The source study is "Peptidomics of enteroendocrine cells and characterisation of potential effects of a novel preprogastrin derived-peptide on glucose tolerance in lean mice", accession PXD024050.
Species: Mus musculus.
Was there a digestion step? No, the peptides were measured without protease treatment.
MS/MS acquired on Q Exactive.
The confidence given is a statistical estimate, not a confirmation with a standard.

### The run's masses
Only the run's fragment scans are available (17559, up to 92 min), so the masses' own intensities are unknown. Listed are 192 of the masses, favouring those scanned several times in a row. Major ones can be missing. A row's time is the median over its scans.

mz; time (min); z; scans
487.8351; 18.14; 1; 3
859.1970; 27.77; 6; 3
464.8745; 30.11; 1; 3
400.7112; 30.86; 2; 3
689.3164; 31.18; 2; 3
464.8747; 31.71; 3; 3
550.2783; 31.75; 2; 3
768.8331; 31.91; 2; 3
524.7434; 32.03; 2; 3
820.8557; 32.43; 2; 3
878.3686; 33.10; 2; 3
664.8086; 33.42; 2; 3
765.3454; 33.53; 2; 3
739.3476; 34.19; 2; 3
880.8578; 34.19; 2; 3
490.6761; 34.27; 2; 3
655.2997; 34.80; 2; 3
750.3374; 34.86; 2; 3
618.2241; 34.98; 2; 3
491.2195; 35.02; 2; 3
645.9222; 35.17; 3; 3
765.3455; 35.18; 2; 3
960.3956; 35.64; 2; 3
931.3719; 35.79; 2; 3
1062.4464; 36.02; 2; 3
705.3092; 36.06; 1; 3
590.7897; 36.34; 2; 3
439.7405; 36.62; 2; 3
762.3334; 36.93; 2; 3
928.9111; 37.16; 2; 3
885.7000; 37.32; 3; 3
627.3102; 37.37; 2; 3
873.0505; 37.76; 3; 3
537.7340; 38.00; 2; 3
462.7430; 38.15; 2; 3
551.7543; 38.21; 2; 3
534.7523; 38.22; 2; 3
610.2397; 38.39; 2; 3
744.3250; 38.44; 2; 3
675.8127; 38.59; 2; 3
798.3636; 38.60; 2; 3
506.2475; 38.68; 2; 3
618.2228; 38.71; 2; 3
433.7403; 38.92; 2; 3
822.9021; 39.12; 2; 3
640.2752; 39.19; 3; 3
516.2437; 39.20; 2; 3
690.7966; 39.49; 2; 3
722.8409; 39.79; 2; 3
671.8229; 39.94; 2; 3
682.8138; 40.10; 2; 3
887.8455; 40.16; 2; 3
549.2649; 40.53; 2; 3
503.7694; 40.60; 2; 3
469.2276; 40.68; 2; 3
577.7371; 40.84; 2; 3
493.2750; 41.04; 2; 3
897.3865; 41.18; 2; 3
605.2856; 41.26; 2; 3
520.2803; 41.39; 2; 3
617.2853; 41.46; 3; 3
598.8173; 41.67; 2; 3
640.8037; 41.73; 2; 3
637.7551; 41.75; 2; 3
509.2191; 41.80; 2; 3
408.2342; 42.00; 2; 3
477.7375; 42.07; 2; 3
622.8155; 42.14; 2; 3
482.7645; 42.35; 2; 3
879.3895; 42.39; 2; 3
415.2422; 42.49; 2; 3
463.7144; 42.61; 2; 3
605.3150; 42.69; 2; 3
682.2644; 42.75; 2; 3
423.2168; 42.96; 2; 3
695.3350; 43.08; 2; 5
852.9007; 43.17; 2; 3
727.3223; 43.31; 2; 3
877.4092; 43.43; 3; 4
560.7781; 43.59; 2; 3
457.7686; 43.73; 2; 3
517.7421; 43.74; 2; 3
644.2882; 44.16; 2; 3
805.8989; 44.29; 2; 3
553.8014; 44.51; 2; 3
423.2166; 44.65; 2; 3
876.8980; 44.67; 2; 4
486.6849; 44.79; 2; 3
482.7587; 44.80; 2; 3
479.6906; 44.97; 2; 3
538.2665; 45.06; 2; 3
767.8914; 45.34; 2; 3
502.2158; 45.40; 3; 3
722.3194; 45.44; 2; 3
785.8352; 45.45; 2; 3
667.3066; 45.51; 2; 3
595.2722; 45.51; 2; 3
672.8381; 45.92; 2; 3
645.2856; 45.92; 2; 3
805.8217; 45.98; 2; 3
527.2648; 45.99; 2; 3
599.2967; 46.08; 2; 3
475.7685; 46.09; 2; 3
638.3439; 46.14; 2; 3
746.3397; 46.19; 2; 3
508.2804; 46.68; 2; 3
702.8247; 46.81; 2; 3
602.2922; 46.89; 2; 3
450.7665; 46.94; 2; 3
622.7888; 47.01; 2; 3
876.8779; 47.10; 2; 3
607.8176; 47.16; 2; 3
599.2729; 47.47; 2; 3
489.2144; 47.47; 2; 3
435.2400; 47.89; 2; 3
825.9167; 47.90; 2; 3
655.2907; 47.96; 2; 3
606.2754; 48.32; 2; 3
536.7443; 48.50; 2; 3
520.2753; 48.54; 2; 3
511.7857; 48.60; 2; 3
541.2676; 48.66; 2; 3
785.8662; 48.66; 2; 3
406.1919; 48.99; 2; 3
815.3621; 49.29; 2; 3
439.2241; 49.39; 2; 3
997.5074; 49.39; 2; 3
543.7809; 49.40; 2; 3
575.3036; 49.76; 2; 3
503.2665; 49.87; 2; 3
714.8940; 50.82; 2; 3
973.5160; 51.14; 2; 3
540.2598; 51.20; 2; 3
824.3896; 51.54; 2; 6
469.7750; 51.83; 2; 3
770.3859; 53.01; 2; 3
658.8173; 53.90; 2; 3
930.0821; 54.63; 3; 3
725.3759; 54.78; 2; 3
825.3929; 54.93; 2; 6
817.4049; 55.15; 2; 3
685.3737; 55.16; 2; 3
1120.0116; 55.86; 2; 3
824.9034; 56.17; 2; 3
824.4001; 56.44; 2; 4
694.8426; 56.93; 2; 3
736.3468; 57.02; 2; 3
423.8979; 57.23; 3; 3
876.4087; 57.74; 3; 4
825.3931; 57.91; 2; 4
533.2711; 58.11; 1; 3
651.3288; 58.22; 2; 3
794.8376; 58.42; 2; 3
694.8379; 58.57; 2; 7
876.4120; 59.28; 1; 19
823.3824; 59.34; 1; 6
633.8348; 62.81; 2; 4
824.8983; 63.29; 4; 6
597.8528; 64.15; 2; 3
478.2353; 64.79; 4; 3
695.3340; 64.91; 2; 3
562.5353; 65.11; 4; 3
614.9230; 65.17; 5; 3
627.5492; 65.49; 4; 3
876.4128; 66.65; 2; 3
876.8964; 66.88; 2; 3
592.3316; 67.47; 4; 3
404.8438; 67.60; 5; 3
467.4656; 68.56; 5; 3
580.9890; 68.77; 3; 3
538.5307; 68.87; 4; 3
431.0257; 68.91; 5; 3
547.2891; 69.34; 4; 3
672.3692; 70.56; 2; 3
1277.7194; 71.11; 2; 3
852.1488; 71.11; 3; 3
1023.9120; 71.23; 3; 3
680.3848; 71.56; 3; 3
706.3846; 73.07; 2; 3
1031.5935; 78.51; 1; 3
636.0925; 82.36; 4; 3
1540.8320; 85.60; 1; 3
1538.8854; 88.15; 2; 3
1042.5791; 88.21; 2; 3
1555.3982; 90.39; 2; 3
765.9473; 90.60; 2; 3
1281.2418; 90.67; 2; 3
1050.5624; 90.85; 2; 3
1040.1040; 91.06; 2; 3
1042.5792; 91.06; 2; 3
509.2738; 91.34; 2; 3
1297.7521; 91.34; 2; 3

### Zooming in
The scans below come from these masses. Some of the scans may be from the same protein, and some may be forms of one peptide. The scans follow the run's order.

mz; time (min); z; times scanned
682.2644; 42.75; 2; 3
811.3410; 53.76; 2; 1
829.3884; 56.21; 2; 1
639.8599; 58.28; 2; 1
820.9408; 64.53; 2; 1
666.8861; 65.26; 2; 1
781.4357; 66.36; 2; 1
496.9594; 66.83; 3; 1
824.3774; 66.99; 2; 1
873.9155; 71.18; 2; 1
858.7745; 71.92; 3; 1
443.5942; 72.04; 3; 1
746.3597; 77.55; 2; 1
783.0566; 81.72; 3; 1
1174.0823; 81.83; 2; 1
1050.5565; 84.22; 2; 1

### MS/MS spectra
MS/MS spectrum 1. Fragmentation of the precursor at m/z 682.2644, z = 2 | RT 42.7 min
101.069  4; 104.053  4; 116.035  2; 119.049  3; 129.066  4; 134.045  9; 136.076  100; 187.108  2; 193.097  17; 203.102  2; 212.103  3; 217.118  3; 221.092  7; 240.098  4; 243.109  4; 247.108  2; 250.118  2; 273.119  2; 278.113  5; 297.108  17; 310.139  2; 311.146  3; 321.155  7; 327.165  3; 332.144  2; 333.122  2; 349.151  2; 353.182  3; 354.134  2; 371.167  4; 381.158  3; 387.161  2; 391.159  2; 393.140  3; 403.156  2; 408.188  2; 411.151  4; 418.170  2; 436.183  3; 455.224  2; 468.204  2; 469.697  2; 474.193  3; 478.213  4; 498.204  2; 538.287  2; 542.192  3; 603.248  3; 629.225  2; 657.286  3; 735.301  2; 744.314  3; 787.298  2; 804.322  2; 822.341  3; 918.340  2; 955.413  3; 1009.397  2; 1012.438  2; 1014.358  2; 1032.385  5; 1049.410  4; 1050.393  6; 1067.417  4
Ion assignments: 134.045 (y1), 297.108 (y2), 354.134 (y3), 411.151 (y4), 542.192 (y5), 629.225 (y6), 129.066 (b2), 349.151 (b4), 436.183 (b5), 735.301 (b8), 822.341 (b9), 1067.417 (b12), 116.035 (y1-H2O), 393.140 (y4-H2O), 418.170 (b5-H2O), 603.248 (b7-H2O), 804.322 (b9-H2O), 1049.410 (b12-H2O), 1050.393 (b12-NH3), 101.069 (a2), 321.155 (a4), 408.188 (a5), 193.097 (internal-GY-CO), 221.092 (internal-GY), 243.109 (internal-QN), 273.119 (internal-SGQ), 278.113 (internal-GGY), 333.122 (internal-NSM), 387.161 (internal-SGQN), 104.053 (immonium M), 136.076 (immonium Y)
Assignment: GAGYSGQNSMGGYD
Assignment confidence: confident, 99%
Runners-up: nothing close
From: Heterogeneous nuclear ribonucleoprotein F (Hnrnpf, Q9Z2X1)

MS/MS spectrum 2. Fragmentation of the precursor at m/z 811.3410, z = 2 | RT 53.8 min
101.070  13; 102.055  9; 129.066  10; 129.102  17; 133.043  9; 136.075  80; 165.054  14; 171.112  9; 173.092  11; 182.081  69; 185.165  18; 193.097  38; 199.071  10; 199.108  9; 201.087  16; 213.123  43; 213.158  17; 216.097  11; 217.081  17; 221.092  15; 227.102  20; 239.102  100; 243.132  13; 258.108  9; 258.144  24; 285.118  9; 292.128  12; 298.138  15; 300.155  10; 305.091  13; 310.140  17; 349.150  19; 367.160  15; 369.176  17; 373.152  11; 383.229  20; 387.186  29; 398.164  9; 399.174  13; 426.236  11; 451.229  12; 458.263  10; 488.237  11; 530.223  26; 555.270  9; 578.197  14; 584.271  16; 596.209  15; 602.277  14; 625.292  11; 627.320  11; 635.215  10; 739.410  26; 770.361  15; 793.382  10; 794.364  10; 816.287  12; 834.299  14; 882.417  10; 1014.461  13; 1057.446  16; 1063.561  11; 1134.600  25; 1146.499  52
Ion assignments: 182.081 (y1), 239.102 (y2), 310.140 (y3), 367.160 (y4), 530.223 (y5), 834.299 (y8), 258.144 (b3), 387.186 (b4), 602.277 (b6), 221.092 (y2-H2O), 292.128 (y3-H2O), 349.150 (y4-H2O), 369.176 (b4-H2O), 584.271 (b6-H2O), 770.361 (b8-H2O), 300.155 (internal-GLE), 305.091 (internal-SGC[+57.0215]), 101.070 (immonium Q), 102.055 (immonium E), 133.043 (immonium C(cam)), 136.075 (immonium Y)
Assignment: SGLESQSVSGC[+57.0215]YGAGY
Assignment confidence: confident, 99%
Runners-up: nothing close
From: Heterogeneous nuclear ribonucleoprotein F (Hnrnpf, Q9Z2X1)

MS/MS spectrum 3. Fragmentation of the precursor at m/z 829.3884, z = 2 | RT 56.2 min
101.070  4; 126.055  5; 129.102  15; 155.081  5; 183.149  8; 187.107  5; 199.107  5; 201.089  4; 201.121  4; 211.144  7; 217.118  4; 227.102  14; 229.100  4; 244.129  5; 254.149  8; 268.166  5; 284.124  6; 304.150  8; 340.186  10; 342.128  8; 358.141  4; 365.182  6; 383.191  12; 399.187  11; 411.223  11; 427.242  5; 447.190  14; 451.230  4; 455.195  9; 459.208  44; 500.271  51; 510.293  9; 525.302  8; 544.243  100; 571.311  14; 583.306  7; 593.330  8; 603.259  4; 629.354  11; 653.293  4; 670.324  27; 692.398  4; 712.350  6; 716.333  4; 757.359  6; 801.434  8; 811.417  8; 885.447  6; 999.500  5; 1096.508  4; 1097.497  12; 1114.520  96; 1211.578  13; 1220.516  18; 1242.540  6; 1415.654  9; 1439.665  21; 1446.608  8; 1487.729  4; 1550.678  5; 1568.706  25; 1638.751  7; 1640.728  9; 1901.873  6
Ion assignments: 447.190 (y4), 544.243 (y5), 427.242 (b4), 670.324 (b7), 757.359 (b8), 885.447 (b9), 999.500 (b10), 1114.520 (b11), 1211.578 (b12), 1439.665 (b14), 1568.706 (b15), 201.089 (y2-H2O), 653.293 (b7-NH3), 1096.508 (b11-H2O), 1097.497 (b11-NH3), 229.100 (internal-PM), 358.141 (internal-PME), 455.195 (internal-PPME)
Assignment: RGNVAGDSKNDPPMEA
Assignment confidence: probable, 90%
Runners-up: nothing close
From: Elongation factor 1-alpha 1 (Eef1a1, P10126)

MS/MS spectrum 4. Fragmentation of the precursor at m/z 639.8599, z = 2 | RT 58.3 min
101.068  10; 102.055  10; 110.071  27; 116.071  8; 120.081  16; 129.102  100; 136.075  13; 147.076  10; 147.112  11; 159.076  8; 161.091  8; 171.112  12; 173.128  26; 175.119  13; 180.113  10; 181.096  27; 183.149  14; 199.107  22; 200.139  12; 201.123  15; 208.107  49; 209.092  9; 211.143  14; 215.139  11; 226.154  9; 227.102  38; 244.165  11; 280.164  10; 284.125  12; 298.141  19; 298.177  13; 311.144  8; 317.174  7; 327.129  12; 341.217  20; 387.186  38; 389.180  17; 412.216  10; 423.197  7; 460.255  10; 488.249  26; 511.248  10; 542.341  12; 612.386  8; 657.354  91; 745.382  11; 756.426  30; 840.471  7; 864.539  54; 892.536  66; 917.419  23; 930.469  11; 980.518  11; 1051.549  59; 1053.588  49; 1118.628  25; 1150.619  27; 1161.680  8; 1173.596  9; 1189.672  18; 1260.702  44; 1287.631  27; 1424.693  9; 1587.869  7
Ion assignments: 161.091 (y2), 387.186 (y4), 980.518 (y10), 1051.549 (y11), 1150.619 (y12), 542.341 (b5), 892.536 (b9), 1118.628 (b11), 1189.672 (b12), 211.143 (b2-NH3), 864.539 (a9), 298.141 (internal-PEA), 102.055 (immonium E)
Assignment: KVASRPGPVPEAA
Assignment confidence: confident, 99%
Runners-up: nothing close
From: Myosin-14 (Myh14, Q6URW6)

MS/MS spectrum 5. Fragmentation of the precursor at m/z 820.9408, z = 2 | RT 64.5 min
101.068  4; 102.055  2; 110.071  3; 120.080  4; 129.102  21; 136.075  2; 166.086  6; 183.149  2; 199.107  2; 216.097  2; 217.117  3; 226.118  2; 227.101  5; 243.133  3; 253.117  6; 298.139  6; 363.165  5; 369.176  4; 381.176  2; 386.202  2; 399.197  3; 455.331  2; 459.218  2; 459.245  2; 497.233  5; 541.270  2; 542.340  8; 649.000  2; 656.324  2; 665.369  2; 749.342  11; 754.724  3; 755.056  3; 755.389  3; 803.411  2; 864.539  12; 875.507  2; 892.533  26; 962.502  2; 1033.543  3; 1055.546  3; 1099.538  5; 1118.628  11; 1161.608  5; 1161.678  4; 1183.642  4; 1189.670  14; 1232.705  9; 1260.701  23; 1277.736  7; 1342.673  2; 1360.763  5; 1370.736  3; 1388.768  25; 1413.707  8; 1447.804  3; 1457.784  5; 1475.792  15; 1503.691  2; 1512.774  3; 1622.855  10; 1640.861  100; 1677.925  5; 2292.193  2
Relative to scan 4, this peptide measures about 362.16 Da heavier. The peaks in common include that scan's b5, b9, b11 and b12. Shifted by that mass: scan 4's y4 to 749.342 (y7 here), y10 to 1342.673 (y13 here), y11 to 1413.707 (y14 here), y12 to 1512.774 (y15 here).
Ion assignments: 166.086 (y1), 253.117 (y2), 381.176 (y3), 749.342 (y7), 1099.538 (y11), 1342.673 (y13), 1413.707 (y14), 1512.774 (y15), 542.340 (b5), 892.533 (b9), 1118.628 (b11), 1189.670 (b12), 1260.701 (b13), 1388.768 (b14), 1475.792 (b15), 363.165 (y3-H2O), 875.507 (b9-NH3), 1457.784 (b15-H2O), 864.539 (a9), 1232.705 (a13), 1360.763 (a14), 1447.804 (a15), 1640.861 (precursor), 199.107 (internal-PE-CO), 216.097 (internal-QS), 227.101 (internal-PE), 298.139 (internal-PEA), 369.176 (internal-PEAA), 497.233 (internal-PEAAQ), 102.055 (immonium E), 120.080 (immonium F)
Assignment: KVASRPGPVPEAAQSF
Assignment confidence: confident, 99%
Runners-up: nothing close
From: Myosin-14 (Myh14, Q6URW6)

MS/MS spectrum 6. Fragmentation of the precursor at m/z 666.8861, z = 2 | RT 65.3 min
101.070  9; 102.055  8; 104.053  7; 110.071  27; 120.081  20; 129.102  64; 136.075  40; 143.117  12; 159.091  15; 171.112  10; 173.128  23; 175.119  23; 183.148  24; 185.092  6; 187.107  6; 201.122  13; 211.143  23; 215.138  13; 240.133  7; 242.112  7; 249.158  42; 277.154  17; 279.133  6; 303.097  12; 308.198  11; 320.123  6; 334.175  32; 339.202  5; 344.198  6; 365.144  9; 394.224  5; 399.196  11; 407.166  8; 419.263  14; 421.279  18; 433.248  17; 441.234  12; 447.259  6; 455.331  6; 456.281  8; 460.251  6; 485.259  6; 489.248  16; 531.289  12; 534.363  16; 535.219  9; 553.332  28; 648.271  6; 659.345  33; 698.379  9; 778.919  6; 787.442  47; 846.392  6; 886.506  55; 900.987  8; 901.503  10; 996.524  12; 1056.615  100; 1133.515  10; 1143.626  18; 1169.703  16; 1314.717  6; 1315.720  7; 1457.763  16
Ion assignments: 175.119 (y1), 460.251 (y4), 531.289 (y5), 659.345 (y6), 787.442 (y7), 394.224 (y7 2+), 886.506 (y8), 1056.615 (y10), 1169.703 (y11), 277.154 (b2), 334.175 (b3), 447.259 (b4), 249.158 (a2), 419.263 (a4), 143.117 (internal-IG-CO), 171.112 (internal-IG), 101.070 (immonium Q), 136.075 (immonium Y)
Assignment: YIGIVKQAGLDR
Assignment confidence: confident, 99%
Runners-up: nothing close
From: Heterogeneous nuclear ribonucleoprotein F (Hnrnpf, Q9Z2X1)

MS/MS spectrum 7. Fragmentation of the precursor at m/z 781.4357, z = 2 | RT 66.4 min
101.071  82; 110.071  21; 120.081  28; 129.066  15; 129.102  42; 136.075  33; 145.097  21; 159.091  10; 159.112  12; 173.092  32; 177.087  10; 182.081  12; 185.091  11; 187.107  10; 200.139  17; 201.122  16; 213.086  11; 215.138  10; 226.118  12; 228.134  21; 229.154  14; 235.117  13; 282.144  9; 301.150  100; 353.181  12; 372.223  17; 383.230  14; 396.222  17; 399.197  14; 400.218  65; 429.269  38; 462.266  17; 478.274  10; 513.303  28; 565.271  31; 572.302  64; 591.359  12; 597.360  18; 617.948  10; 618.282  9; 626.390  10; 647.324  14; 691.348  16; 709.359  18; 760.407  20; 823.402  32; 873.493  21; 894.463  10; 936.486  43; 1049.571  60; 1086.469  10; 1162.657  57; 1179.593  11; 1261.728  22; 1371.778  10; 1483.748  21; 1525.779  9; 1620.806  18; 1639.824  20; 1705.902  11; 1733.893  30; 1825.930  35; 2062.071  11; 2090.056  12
Ion assignments: 177.087 (y2), 572.302 (y6), 709.359 (y7), 823.402 (y8), 936.486 (y9), 1049.571 (y10), 1162.657 (y11), 1261.728 (y12), 173.092 (b2), 301.150 (b3), 400.218 (b4), 513.303 (b5), 626.390 (b6), 691.348 (y7-H2O), 1371.778 (y13-H2O), 145.097 (a2), 372.223 (a4), 200.139 (internal-QV-CO), 201.122 (internal-IS), 228.134 (internal-QV), 235.117 (internal-HP), 396.222 (internal-PGQI), 478.274 (internal-ILNH), 101.071 (immonium Q), 110.071 (immonium H)
Assignment: TAQVIILNHPGQISA
Assignment confidence: confident, 99%
Runners-up: nothing close
From: Elongation factor 1-alpha 1 (Eef1a1, P10126)

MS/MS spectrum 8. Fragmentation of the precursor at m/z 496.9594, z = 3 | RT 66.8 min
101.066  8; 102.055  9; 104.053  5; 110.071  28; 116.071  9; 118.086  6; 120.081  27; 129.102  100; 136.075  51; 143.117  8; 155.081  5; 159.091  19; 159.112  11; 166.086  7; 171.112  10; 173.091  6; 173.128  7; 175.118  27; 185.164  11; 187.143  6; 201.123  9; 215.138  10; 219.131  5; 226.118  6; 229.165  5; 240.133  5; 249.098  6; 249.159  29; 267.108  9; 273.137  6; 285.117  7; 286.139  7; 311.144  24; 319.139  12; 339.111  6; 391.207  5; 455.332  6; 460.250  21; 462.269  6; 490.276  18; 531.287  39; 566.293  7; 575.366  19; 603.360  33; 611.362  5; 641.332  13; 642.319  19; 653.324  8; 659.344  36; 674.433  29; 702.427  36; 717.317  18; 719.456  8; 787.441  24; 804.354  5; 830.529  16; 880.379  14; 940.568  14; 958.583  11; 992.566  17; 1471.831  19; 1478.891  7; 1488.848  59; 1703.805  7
Relative to scan 6, this peptide measures about 156.10 Da heavier. Shared peaks include that scan's y1, y4, y5, y6 and y7. Moved by the same mass: that scan's b3 to 490.276 (b4 here), b4 to 603.360 (b5 here).
Ion assignments: 175.118 (y1), 460.250 (y4), 531.287 (y5), 659.344 (y6), 787.441 (y7), 490.276 (b4), 603.360 (b5), 702.427 (b6), 830.529 (b7), 958.583 (b8), 641.332 (y6-H2O), 642.319 (y6-NH3), 940.568 (b8-H2O), 575.366 (a5), 674.433 (a6), 286.139 (internal-GLD), 136.075 (immonium Y)
Assignment: RYIGIVKQAGLDR
Assignment confidence: confident, 99%
Runners-up: nothing close
From: Heterogeneous nuclear ribonucleoprotein F (Hnrnpf, Q9Z2X1)

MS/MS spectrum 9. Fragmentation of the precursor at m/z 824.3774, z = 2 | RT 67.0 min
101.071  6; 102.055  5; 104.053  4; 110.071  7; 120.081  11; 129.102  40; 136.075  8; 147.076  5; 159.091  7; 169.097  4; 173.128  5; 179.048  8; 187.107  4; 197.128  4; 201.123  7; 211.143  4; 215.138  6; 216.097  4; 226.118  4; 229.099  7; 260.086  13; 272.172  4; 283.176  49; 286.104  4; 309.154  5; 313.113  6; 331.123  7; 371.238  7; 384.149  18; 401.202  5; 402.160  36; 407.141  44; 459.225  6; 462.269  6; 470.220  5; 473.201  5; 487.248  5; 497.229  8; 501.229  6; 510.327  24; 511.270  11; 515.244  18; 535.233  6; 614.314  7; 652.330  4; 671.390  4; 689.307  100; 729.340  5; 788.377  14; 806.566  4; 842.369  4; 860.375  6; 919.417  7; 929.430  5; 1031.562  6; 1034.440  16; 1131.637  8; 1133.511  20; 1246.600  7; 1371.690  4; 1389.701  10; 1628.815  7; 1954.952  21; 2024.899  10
Ion assignments: 179.048 (y1), 407.141 (y3), 535.233 (y4), 689.307 (y6), 788.377 (y7), 919.417 (y8), 1034.440 (y9), 1133.511 (y10), 1246.600 (y11), 260.086 (b3), 331.123 (b4), 402.160 (b5), 515.244 (b6), 614.314 (b7), 729.340 (b8), 860.375 (b9), 313.113 (b4-H2O), 384.149 (b5-H2O), 497.229 (b6-H2O), 842.369 (b9-H2O), 487.248 (a6), 197.128 (internal-VP), 229.099 (internal-PM), 283.176 (internal-PGK), 459.225 (internal-IVDM), 511.270 (internal-PGKPM), 104.053 (immonium M)
Assignment: SGDAAIVDMVPGKPMC[+57.0215]
Assignment confidence: confident, 99%
Runners-up: nothing close
From: Elongation factor 1-alpha 1 (Eef1a1, P10126)

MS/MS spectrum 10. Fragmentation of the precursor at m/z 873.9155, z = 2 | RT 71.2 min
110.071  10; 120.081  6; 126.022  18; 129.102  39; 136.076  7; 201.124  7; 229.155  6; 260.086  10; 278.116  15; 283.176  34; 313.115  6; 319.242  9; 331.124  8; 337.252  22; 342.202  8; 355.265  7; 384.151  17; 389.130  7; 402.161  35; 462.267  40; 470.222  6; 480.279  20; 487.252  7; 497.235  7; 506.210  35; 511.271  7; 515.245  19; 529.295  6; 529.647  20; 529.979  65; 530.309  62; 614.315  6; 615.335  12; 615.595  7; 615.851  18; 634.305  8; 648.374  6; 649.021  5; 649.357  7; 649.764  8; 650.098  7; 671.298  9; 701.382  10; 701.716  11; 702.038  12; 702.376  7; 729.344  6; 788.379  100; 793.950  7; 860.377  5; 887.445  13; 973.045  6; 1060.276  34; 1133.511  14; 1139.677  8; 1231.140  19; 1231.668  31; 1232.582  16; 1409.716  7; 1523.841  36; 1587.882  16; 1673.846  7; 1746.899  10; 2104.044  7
Against scan 9, this peptide measures about 99.08 Da heavier. Recurring here: that scan's b3, b4, b5, b6, b7, b8 and b9. Shifted by that mass: that scan's y1 to 278.116 (y2 here), y3 to 506.210 (y4 here), y4 to 634.305 (y5 here), y6 to 788.379 (y7 here), y7 to 887.445 (y8 here).
Ion assignments: 278.116 (y2), 506.210 (y4), 634.305 (y5), 788.379 (y7), 887.445 (y8), 1133.511 (y10), 1232.582 (y11), 260.086 (b3), 331.124 (b4), 402.161 (b5), 515.245 (b6), 614.315 (b7), 729.344 (b8), 860.377 (b9), 313.115 (b4-H2O), 384.151 (b5-H2O), 497.235 (b6-H2O), 487.252 (a6), 283.176 (internal-PGK), 389.130 (internal-PMC[+57.0215]), 511.271 (internal-PGKPM), 671.298 (internal-PGKPMC[+57.0215])
Assignment: SGDAAIVDMVPGKPMC[+57.0215]V
Assignment confidence: confident, 99%
Runners-up: nothing close
From: Elongation factor 1-alpha 1 (Eef1a1, P10126)

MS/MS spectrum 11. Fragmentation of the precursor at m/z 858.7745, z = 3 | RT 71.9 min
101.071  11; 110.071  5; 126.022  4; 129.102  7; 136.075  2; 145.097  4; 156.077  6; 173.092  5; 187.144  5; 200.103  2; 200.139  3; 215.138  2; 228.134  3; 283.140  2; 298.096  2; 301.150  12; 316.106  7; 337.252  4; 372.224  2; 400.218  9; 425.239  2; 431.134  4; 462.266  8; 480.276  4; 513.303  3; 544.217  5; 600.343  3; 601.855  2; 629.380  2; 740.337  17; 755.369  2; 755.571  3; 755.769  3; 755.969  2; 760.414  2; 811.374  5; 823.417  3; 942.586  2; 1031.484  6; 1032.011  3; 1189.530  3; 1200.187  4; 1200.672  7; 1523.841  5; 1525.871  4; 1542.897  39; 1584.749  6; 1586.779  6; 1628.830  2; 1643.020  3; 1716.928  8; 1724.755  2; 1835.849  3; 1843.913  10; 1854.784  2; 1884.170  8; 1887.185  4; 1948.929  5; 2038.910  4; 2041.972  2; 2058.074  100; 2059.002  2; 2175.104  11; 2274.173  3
Against scan 7, the neutral mass is about 1012.44 Da heavier. Shared peaks include that scan's b2, b3, b4 and b5. Shifted by that mass: that scan's y2 to 1189.530 (y11 here), y6 to 1584.749 (y15 here), y8 to 1835.849 (y17 here), y9 to 1948.929 (y18 here), y11 to 2175.104 (y20 here).
Ion assignments: 156.077 (y1), 316.106 (y2), 431.134 (y3), 544.217 (y4), 740.337 (y6), 811.374 (y7), 1189.530 (y11), 1584.749 (y15), 1835.849 (y17), 1948.929 (y18), 2175.104 (y20), 2274.173 (y21), 173.092 (b2), 301.150 (b3), 400.218 (b4), 513.303 (b5), 298.096 (y2-H2O), 283.140 (b3-H2O), 145.097 (a2), 372.224 (a4), 425.239 (internal-PVLD), 101.071 (immonium Q), 110.071 (immonium H), 136.075 (immonium Y)
Assignment: TAQVIILNHPGQISAGYAPVLDC[+57.0215]H
Assignment confidence: confident, 99%
Runners-up: nothing close
From: Elongation factor 1-alpha 1 (Eef1a1, P10126)

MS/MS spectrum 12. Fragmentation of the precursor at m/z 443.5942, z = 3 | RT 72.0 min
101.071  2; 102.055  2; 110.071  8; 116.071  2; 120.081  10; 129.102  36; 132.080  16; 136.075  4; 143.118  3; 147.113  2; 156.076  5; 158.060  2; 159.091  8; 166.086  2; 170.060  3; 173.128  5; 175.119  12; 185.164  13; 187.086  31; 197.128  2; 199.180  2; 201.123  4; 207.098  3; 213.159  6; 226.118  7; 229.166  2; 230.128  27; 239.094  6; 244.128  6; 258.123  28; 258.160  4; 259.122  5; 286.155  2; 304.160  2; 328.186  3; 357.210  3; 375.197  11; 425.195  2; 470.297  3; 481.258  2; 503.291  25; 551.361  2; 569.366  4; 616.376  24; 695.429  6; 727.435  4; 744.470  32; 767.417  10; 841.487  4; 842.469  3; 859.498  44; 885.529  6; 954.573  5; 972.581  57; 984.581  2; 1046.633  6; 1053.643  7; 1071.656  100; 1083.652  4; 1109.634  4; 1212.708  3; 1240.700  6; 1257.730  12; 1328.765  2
Ion assignments: 175.119 (y1), 304.160 (y2), 375.197 (y3), 503.291 (y4), 616.376 (y5), 744.470 (y6), 859.498 (y7), 972.581 (y8), 1071.656 (y9), 1257.730 (y10), 258.123 (b2), 954.573 (b8), 841.487 (y7-H2O), 842.469 (y7-NH3), 1053.643 (y9-H2O), 1240.700 (y10-NH3), 230.128 (a2), 1328.765 (precursor), 185.164 (internal-VL-CO), 213.159 (internal-VL), 244.128 (internal-DK), 258.160 (internal-WV-CO), 286.155 (internal-WV), 328.186 (internal-VLD), 357.210 (internal-LDK), 470.297 (internal-LDKL), 102.055 (immonium E), 159.091 (immonium W)
Assignment: AWVLDKLKAER
Assignment confidence: confident, 99%
Runners-up: nothing close
From: Elongation factor 1-alpha 1 (Eef1a1, P10126) (or a close relative)

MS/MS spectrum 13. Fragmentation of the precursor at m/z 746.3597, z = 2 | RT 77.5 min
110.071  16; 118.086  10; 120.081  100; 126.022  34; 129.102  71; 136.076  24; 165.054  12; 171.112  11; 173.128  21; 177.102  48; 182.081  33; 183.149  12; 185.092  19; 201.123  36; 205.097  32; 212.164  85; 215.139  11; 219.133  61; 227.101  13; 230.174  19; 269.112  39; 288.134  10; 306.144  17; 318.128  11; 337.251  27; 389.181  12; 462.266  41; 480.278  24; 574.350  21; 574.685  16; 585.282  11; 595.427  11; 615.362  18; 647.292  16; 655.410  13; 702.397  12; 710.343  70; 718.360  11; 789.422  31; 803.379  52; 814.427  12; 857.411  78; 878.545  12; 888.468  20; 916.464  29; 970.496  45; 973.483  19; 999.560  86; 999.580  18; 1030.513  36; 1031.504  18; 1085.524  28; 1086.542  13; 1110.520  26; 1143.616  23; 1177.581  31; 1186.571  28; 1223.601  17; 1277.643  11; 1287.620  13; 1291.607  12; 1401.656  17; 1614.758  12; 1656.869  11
Ion assignments: 182.081 (y1), 269.112 (y2), 710.343 (y6), 857.411 (y7), 970.496 (y8), 1085.524 (y9), 1186.571 (y10), 1287.620 (y11), 205.097 (b2), 306.144 (b3), 1110.520 (b10), 1223.601 (b11), 288.134 (b3-H2O), 389.181 (b4-H2O), 177.102 (a2), 318.128 (internal-TTD), 120.081 (immonium F), 136.076 (immonium Y)
Assignment: GFTTDLFGRDLSY
Assignment confidence: confident, 99%
Runners-up: nothing close
From: Heterogeneous nuclear ribonucleoprotein F (Hnrnpf, Q9Z2X1)

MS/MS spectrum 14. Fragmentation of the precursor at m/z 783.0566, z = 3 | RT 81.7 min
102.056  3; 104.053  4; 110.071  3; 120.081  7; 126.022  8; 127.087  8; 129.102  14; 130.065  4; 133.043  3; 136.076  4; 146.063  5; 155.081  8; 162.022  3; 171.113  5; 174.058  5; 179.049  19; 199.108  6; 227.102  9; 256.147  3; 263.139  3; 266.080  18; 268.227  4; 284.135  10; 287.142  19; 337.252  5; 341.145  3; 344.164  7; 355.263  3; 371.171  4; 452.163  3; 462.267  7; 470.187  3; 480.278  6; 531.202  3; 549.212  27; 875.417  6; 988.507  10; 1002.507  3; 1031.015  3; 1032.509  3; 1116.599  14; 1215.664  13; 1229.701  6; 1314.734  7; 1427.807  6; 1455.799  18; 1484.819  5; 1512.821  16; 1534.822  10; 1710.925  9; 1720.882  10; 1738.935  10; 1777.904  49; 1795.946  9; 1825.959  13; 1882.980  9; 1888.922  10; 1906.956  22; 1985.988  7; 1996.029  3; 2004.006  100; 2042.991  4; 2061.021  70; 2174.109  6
Ion assignments: 179.049 (y1), 266.080 (y2), 452.163 (y3), 549.212 (y4), 875.417 (y7), 988.507 (y8), 1116.599 (y9), 1215.664 (y10), 1314.734 (y11), 1534.822 (y13), 1720.882 (y15), 1777.904 (y16), 1906.956 (y17), 2004.006 (y18), 1002.507 (y18 2+), 2061.021 (y19), 1031.015 (y19 2+), 2174.109 (y20), 174.058 (b1), 287.142 (b2), 344.164 (b3), 531.202 (y4-H2O), 1888.922 (y17-H2O), 1985.988 (y18-H2O), 146.063 (a1), 127.087 (internal-GP-CO), 155.081 (internal-GP), 171.113 (internal-LG), 199.108 (internal-PE-CO), 227.102 (internal-PE), 263.139 (internal-YV), 341.145 (internal-GPEG), 371.171 (internal-PWS), 470.187 (internal-PEGGE), 102.056 (immonium E), 104.053 (immonium M), 133.043 (immonium C(cam)), 136.076 (immonium Y)
Assignment: [+42.0106]-MLGPEGGEGYVVKLRGLPWSC[+57.0215]
Assignment confidence: confident, 99%
Runners-up: nothing close
From: Heterogeneous nuclear ribonucleoprotein F (Hnrnpf, Q9Z2X1)

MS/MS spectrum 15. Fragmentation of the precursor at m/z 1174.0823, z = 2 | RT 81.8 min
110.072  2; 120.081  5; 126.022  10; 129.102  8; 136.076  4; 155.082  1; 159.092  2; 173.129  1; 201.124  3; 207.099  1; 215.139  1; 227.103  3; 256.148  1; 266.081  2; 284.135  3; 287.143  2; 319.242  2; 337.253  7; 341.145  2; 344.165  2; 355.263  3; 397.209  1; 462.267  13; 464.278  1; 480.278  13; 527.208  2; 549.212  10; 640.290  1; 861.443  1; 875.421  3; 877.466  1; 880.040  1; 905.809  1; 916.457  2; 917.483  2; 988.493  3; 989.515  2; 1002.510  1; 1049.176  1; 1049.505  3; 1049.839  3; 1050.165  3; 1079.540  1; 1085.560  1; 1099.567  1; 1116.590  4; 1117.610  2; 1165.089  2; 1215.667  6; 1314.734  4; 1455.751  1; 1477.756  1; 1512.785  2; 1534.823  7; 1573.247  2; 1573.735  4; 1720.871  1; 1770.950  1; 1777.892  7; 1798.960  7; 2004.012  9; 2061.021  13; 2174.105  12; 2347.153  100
The same neutral mass as scan 14, at another charge and at about the same time. Recurring here: that scan's y11, y13, y15, y16, y18, y18 2+, y19 and y20.
Ion assignments: 266.081 (y2), 549.212 (y4), 875.421 (y7), 988.493 (y8), 1116.590 (y9), 1215.667 (y10), 1314.734 (y11), 1534.823 (y13), 1720.871 (y15), 1777.892 (y16), 2004.012 (y18), 1002.510 (y18 2+), 2061.021 (y19), 2174.105 (y20), 287.143 (b2), 344.165 (b3), 1798.960 (b17), 1099.567 (y9-NH3), 1770.950 (a17), 1165.089 (precursor-H2O 2+), 2347.153 (precursor), 341.145 (internal-GPEG), 397.209 (internal-LGPE), 527.208 (internal-PEGGEG), 136.076 (immonium Y), 159.092 (immonium W)
Assignment: [+42.0106]-MLGPEGGEGYVVKLRGLPWSC[+57.0215]
Assignment confidence: confident, 99%
Runners-up: nothing close
From: Heterogeneous nuclear ribonucleoprotein F (Hnrnpf, Q9Z2X1)

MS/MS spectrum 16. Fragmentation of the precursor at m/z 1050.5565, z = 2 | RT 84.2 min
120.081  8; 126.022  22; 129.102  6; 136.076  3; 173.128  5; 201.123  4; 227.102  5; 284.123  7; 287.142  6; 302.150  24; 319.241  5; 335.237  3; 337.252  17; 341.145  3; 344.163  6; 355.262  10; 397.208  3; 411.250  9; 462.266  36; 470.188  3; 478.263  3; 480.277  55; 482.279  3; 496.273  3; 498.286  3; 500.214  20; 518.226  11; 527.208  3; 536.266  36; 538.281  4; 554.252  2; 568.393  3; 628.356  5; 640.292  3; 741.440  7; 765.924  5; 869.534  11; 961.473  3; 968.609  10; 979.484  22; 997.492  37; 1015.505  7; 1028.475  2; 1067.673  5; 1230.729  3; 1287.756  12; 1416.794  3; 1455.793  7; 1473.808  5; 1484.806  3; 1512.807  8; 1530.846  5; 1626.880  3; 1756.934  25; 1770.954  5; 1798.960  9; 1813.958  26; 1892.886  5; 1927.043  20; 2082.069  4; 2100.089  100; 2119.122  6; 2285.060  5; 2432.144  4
Relative to scan 14, this peptide measures about 247.05 Da lighter. Shared peaks include scan 14's b2 and b3. Moved by the same mass: scan 14's y7 to 628.356 (y5 here), y8 to 741.440 (y6 here), y9 to 869.534 (y7 here), y10 to 968.609 (y8 here), y11 to 1067.673 (y9 here).
Ion assignments: 302.150 (y2), 628.356 (y5), 741.440 (y6), 869.534 (y7), 968.609 (y8), 1067.673 (y9), 1230.729 (y10), 1287.756 (y11), 1416.794 (y12), 1473.808 (y13), 1530.846 (y14), 765.924 (y14 2+), 1756.934 (y16), 1813.958 (y17), 1927.043 (y18), 287.142 (b2), 344.163 (b3), 1798.960 (b17), 1770.954 (a17), 2100.089 (precursor), 284.123 (internal-GPE), 341.145 (internal-GPEG), 397.208 (internal-LGPE), 470.188 (internal-PEGGE), 527.208 (internal-PEGGEG), 136.076 (immonium Y)
Assignment: [+42.0106]-MLGPEGGEGYVVKLRGLPW
Assignment confidence: probable, 90%
Runners-up: nothing close
From: Heterogeneous nuclear ribonucleoprotein F (Hnrnpf, Q9Z2X1)

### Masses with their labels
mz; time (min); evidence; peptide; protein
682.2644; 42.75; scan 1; GAGYSGQNSMGGYD; Hnrnpf
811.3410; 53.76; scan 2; SGLESQSVSGC[+57.0215]YGAGY; Hnrnpf
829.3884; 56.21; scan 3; RGNVAGDSKNDPPMEA; Eef1a1
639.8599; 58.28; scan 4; KVASRPGPVPEAA; Myh14
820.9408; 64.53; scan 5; KVASRPGPVPEAAQSF; Myh14
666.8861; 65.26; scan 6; YIGIVKQAGLDR; Hnrnpf
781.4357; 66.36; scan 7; TAQVIILNHPGQISA; Eef1a1
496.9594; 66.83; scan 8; RYIGIVKQAGLDR; Hnrnpf
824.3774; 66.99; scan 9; SGDAAIVDMVPGKPMC[+57.0215]; Eef1a1
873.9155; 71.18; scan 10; SGDAAIVDMVPGKPMC[+57.0215]V; Eef1a1
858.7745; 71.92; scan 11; TAQVIILNHPGQISAGYAPVLDC[+57.0215]H; Eef1a1
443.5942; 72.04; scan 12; AWVLDKLKAER; Eef1a1 (or a close relative)
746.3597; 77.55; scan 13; GFTTDLFGRDLSY; Hnrnpf
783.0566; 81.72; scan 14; [+42.0106]-MLGPEGGEGYVVKLRGLPWSC[+57.0215]; Hnrnpf
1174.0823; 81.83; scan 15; [+42.0106]-MLGPEGGEGYVVKLRGLPWSC[+57.0215]; Hnrnpf
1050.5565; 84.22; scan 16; [+42.0106]-MLGPEGGEGYVVKLRGLPW; Hnrnpf

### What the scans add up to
- Scans 1, 2, 6, 8, 13, 14, 15 and 16: 7 peptides of Heterogeneous nuclear ribonucleoprotein F (Hnrnpf, Q9Z2X1). These scans cover residues 2-22, 218-230, 254-266 and 390-415 of its 415 residues.
- Scans 3, 7, 9, 10, 11 and 12: 6 peptides of Elongation factor 1-alpha 1 (Eef1a1, P10126). These scans cover residues 57-67, 322-337, 341-364 and 396-412 of its 462 residues. 1 of the peptides could also come from a close relative.
- Scans 4 and 5: 2 peptides of Myosin-14 (Myh14, Q6URW6). These scans cover residues 12-27 of its 2000 residues.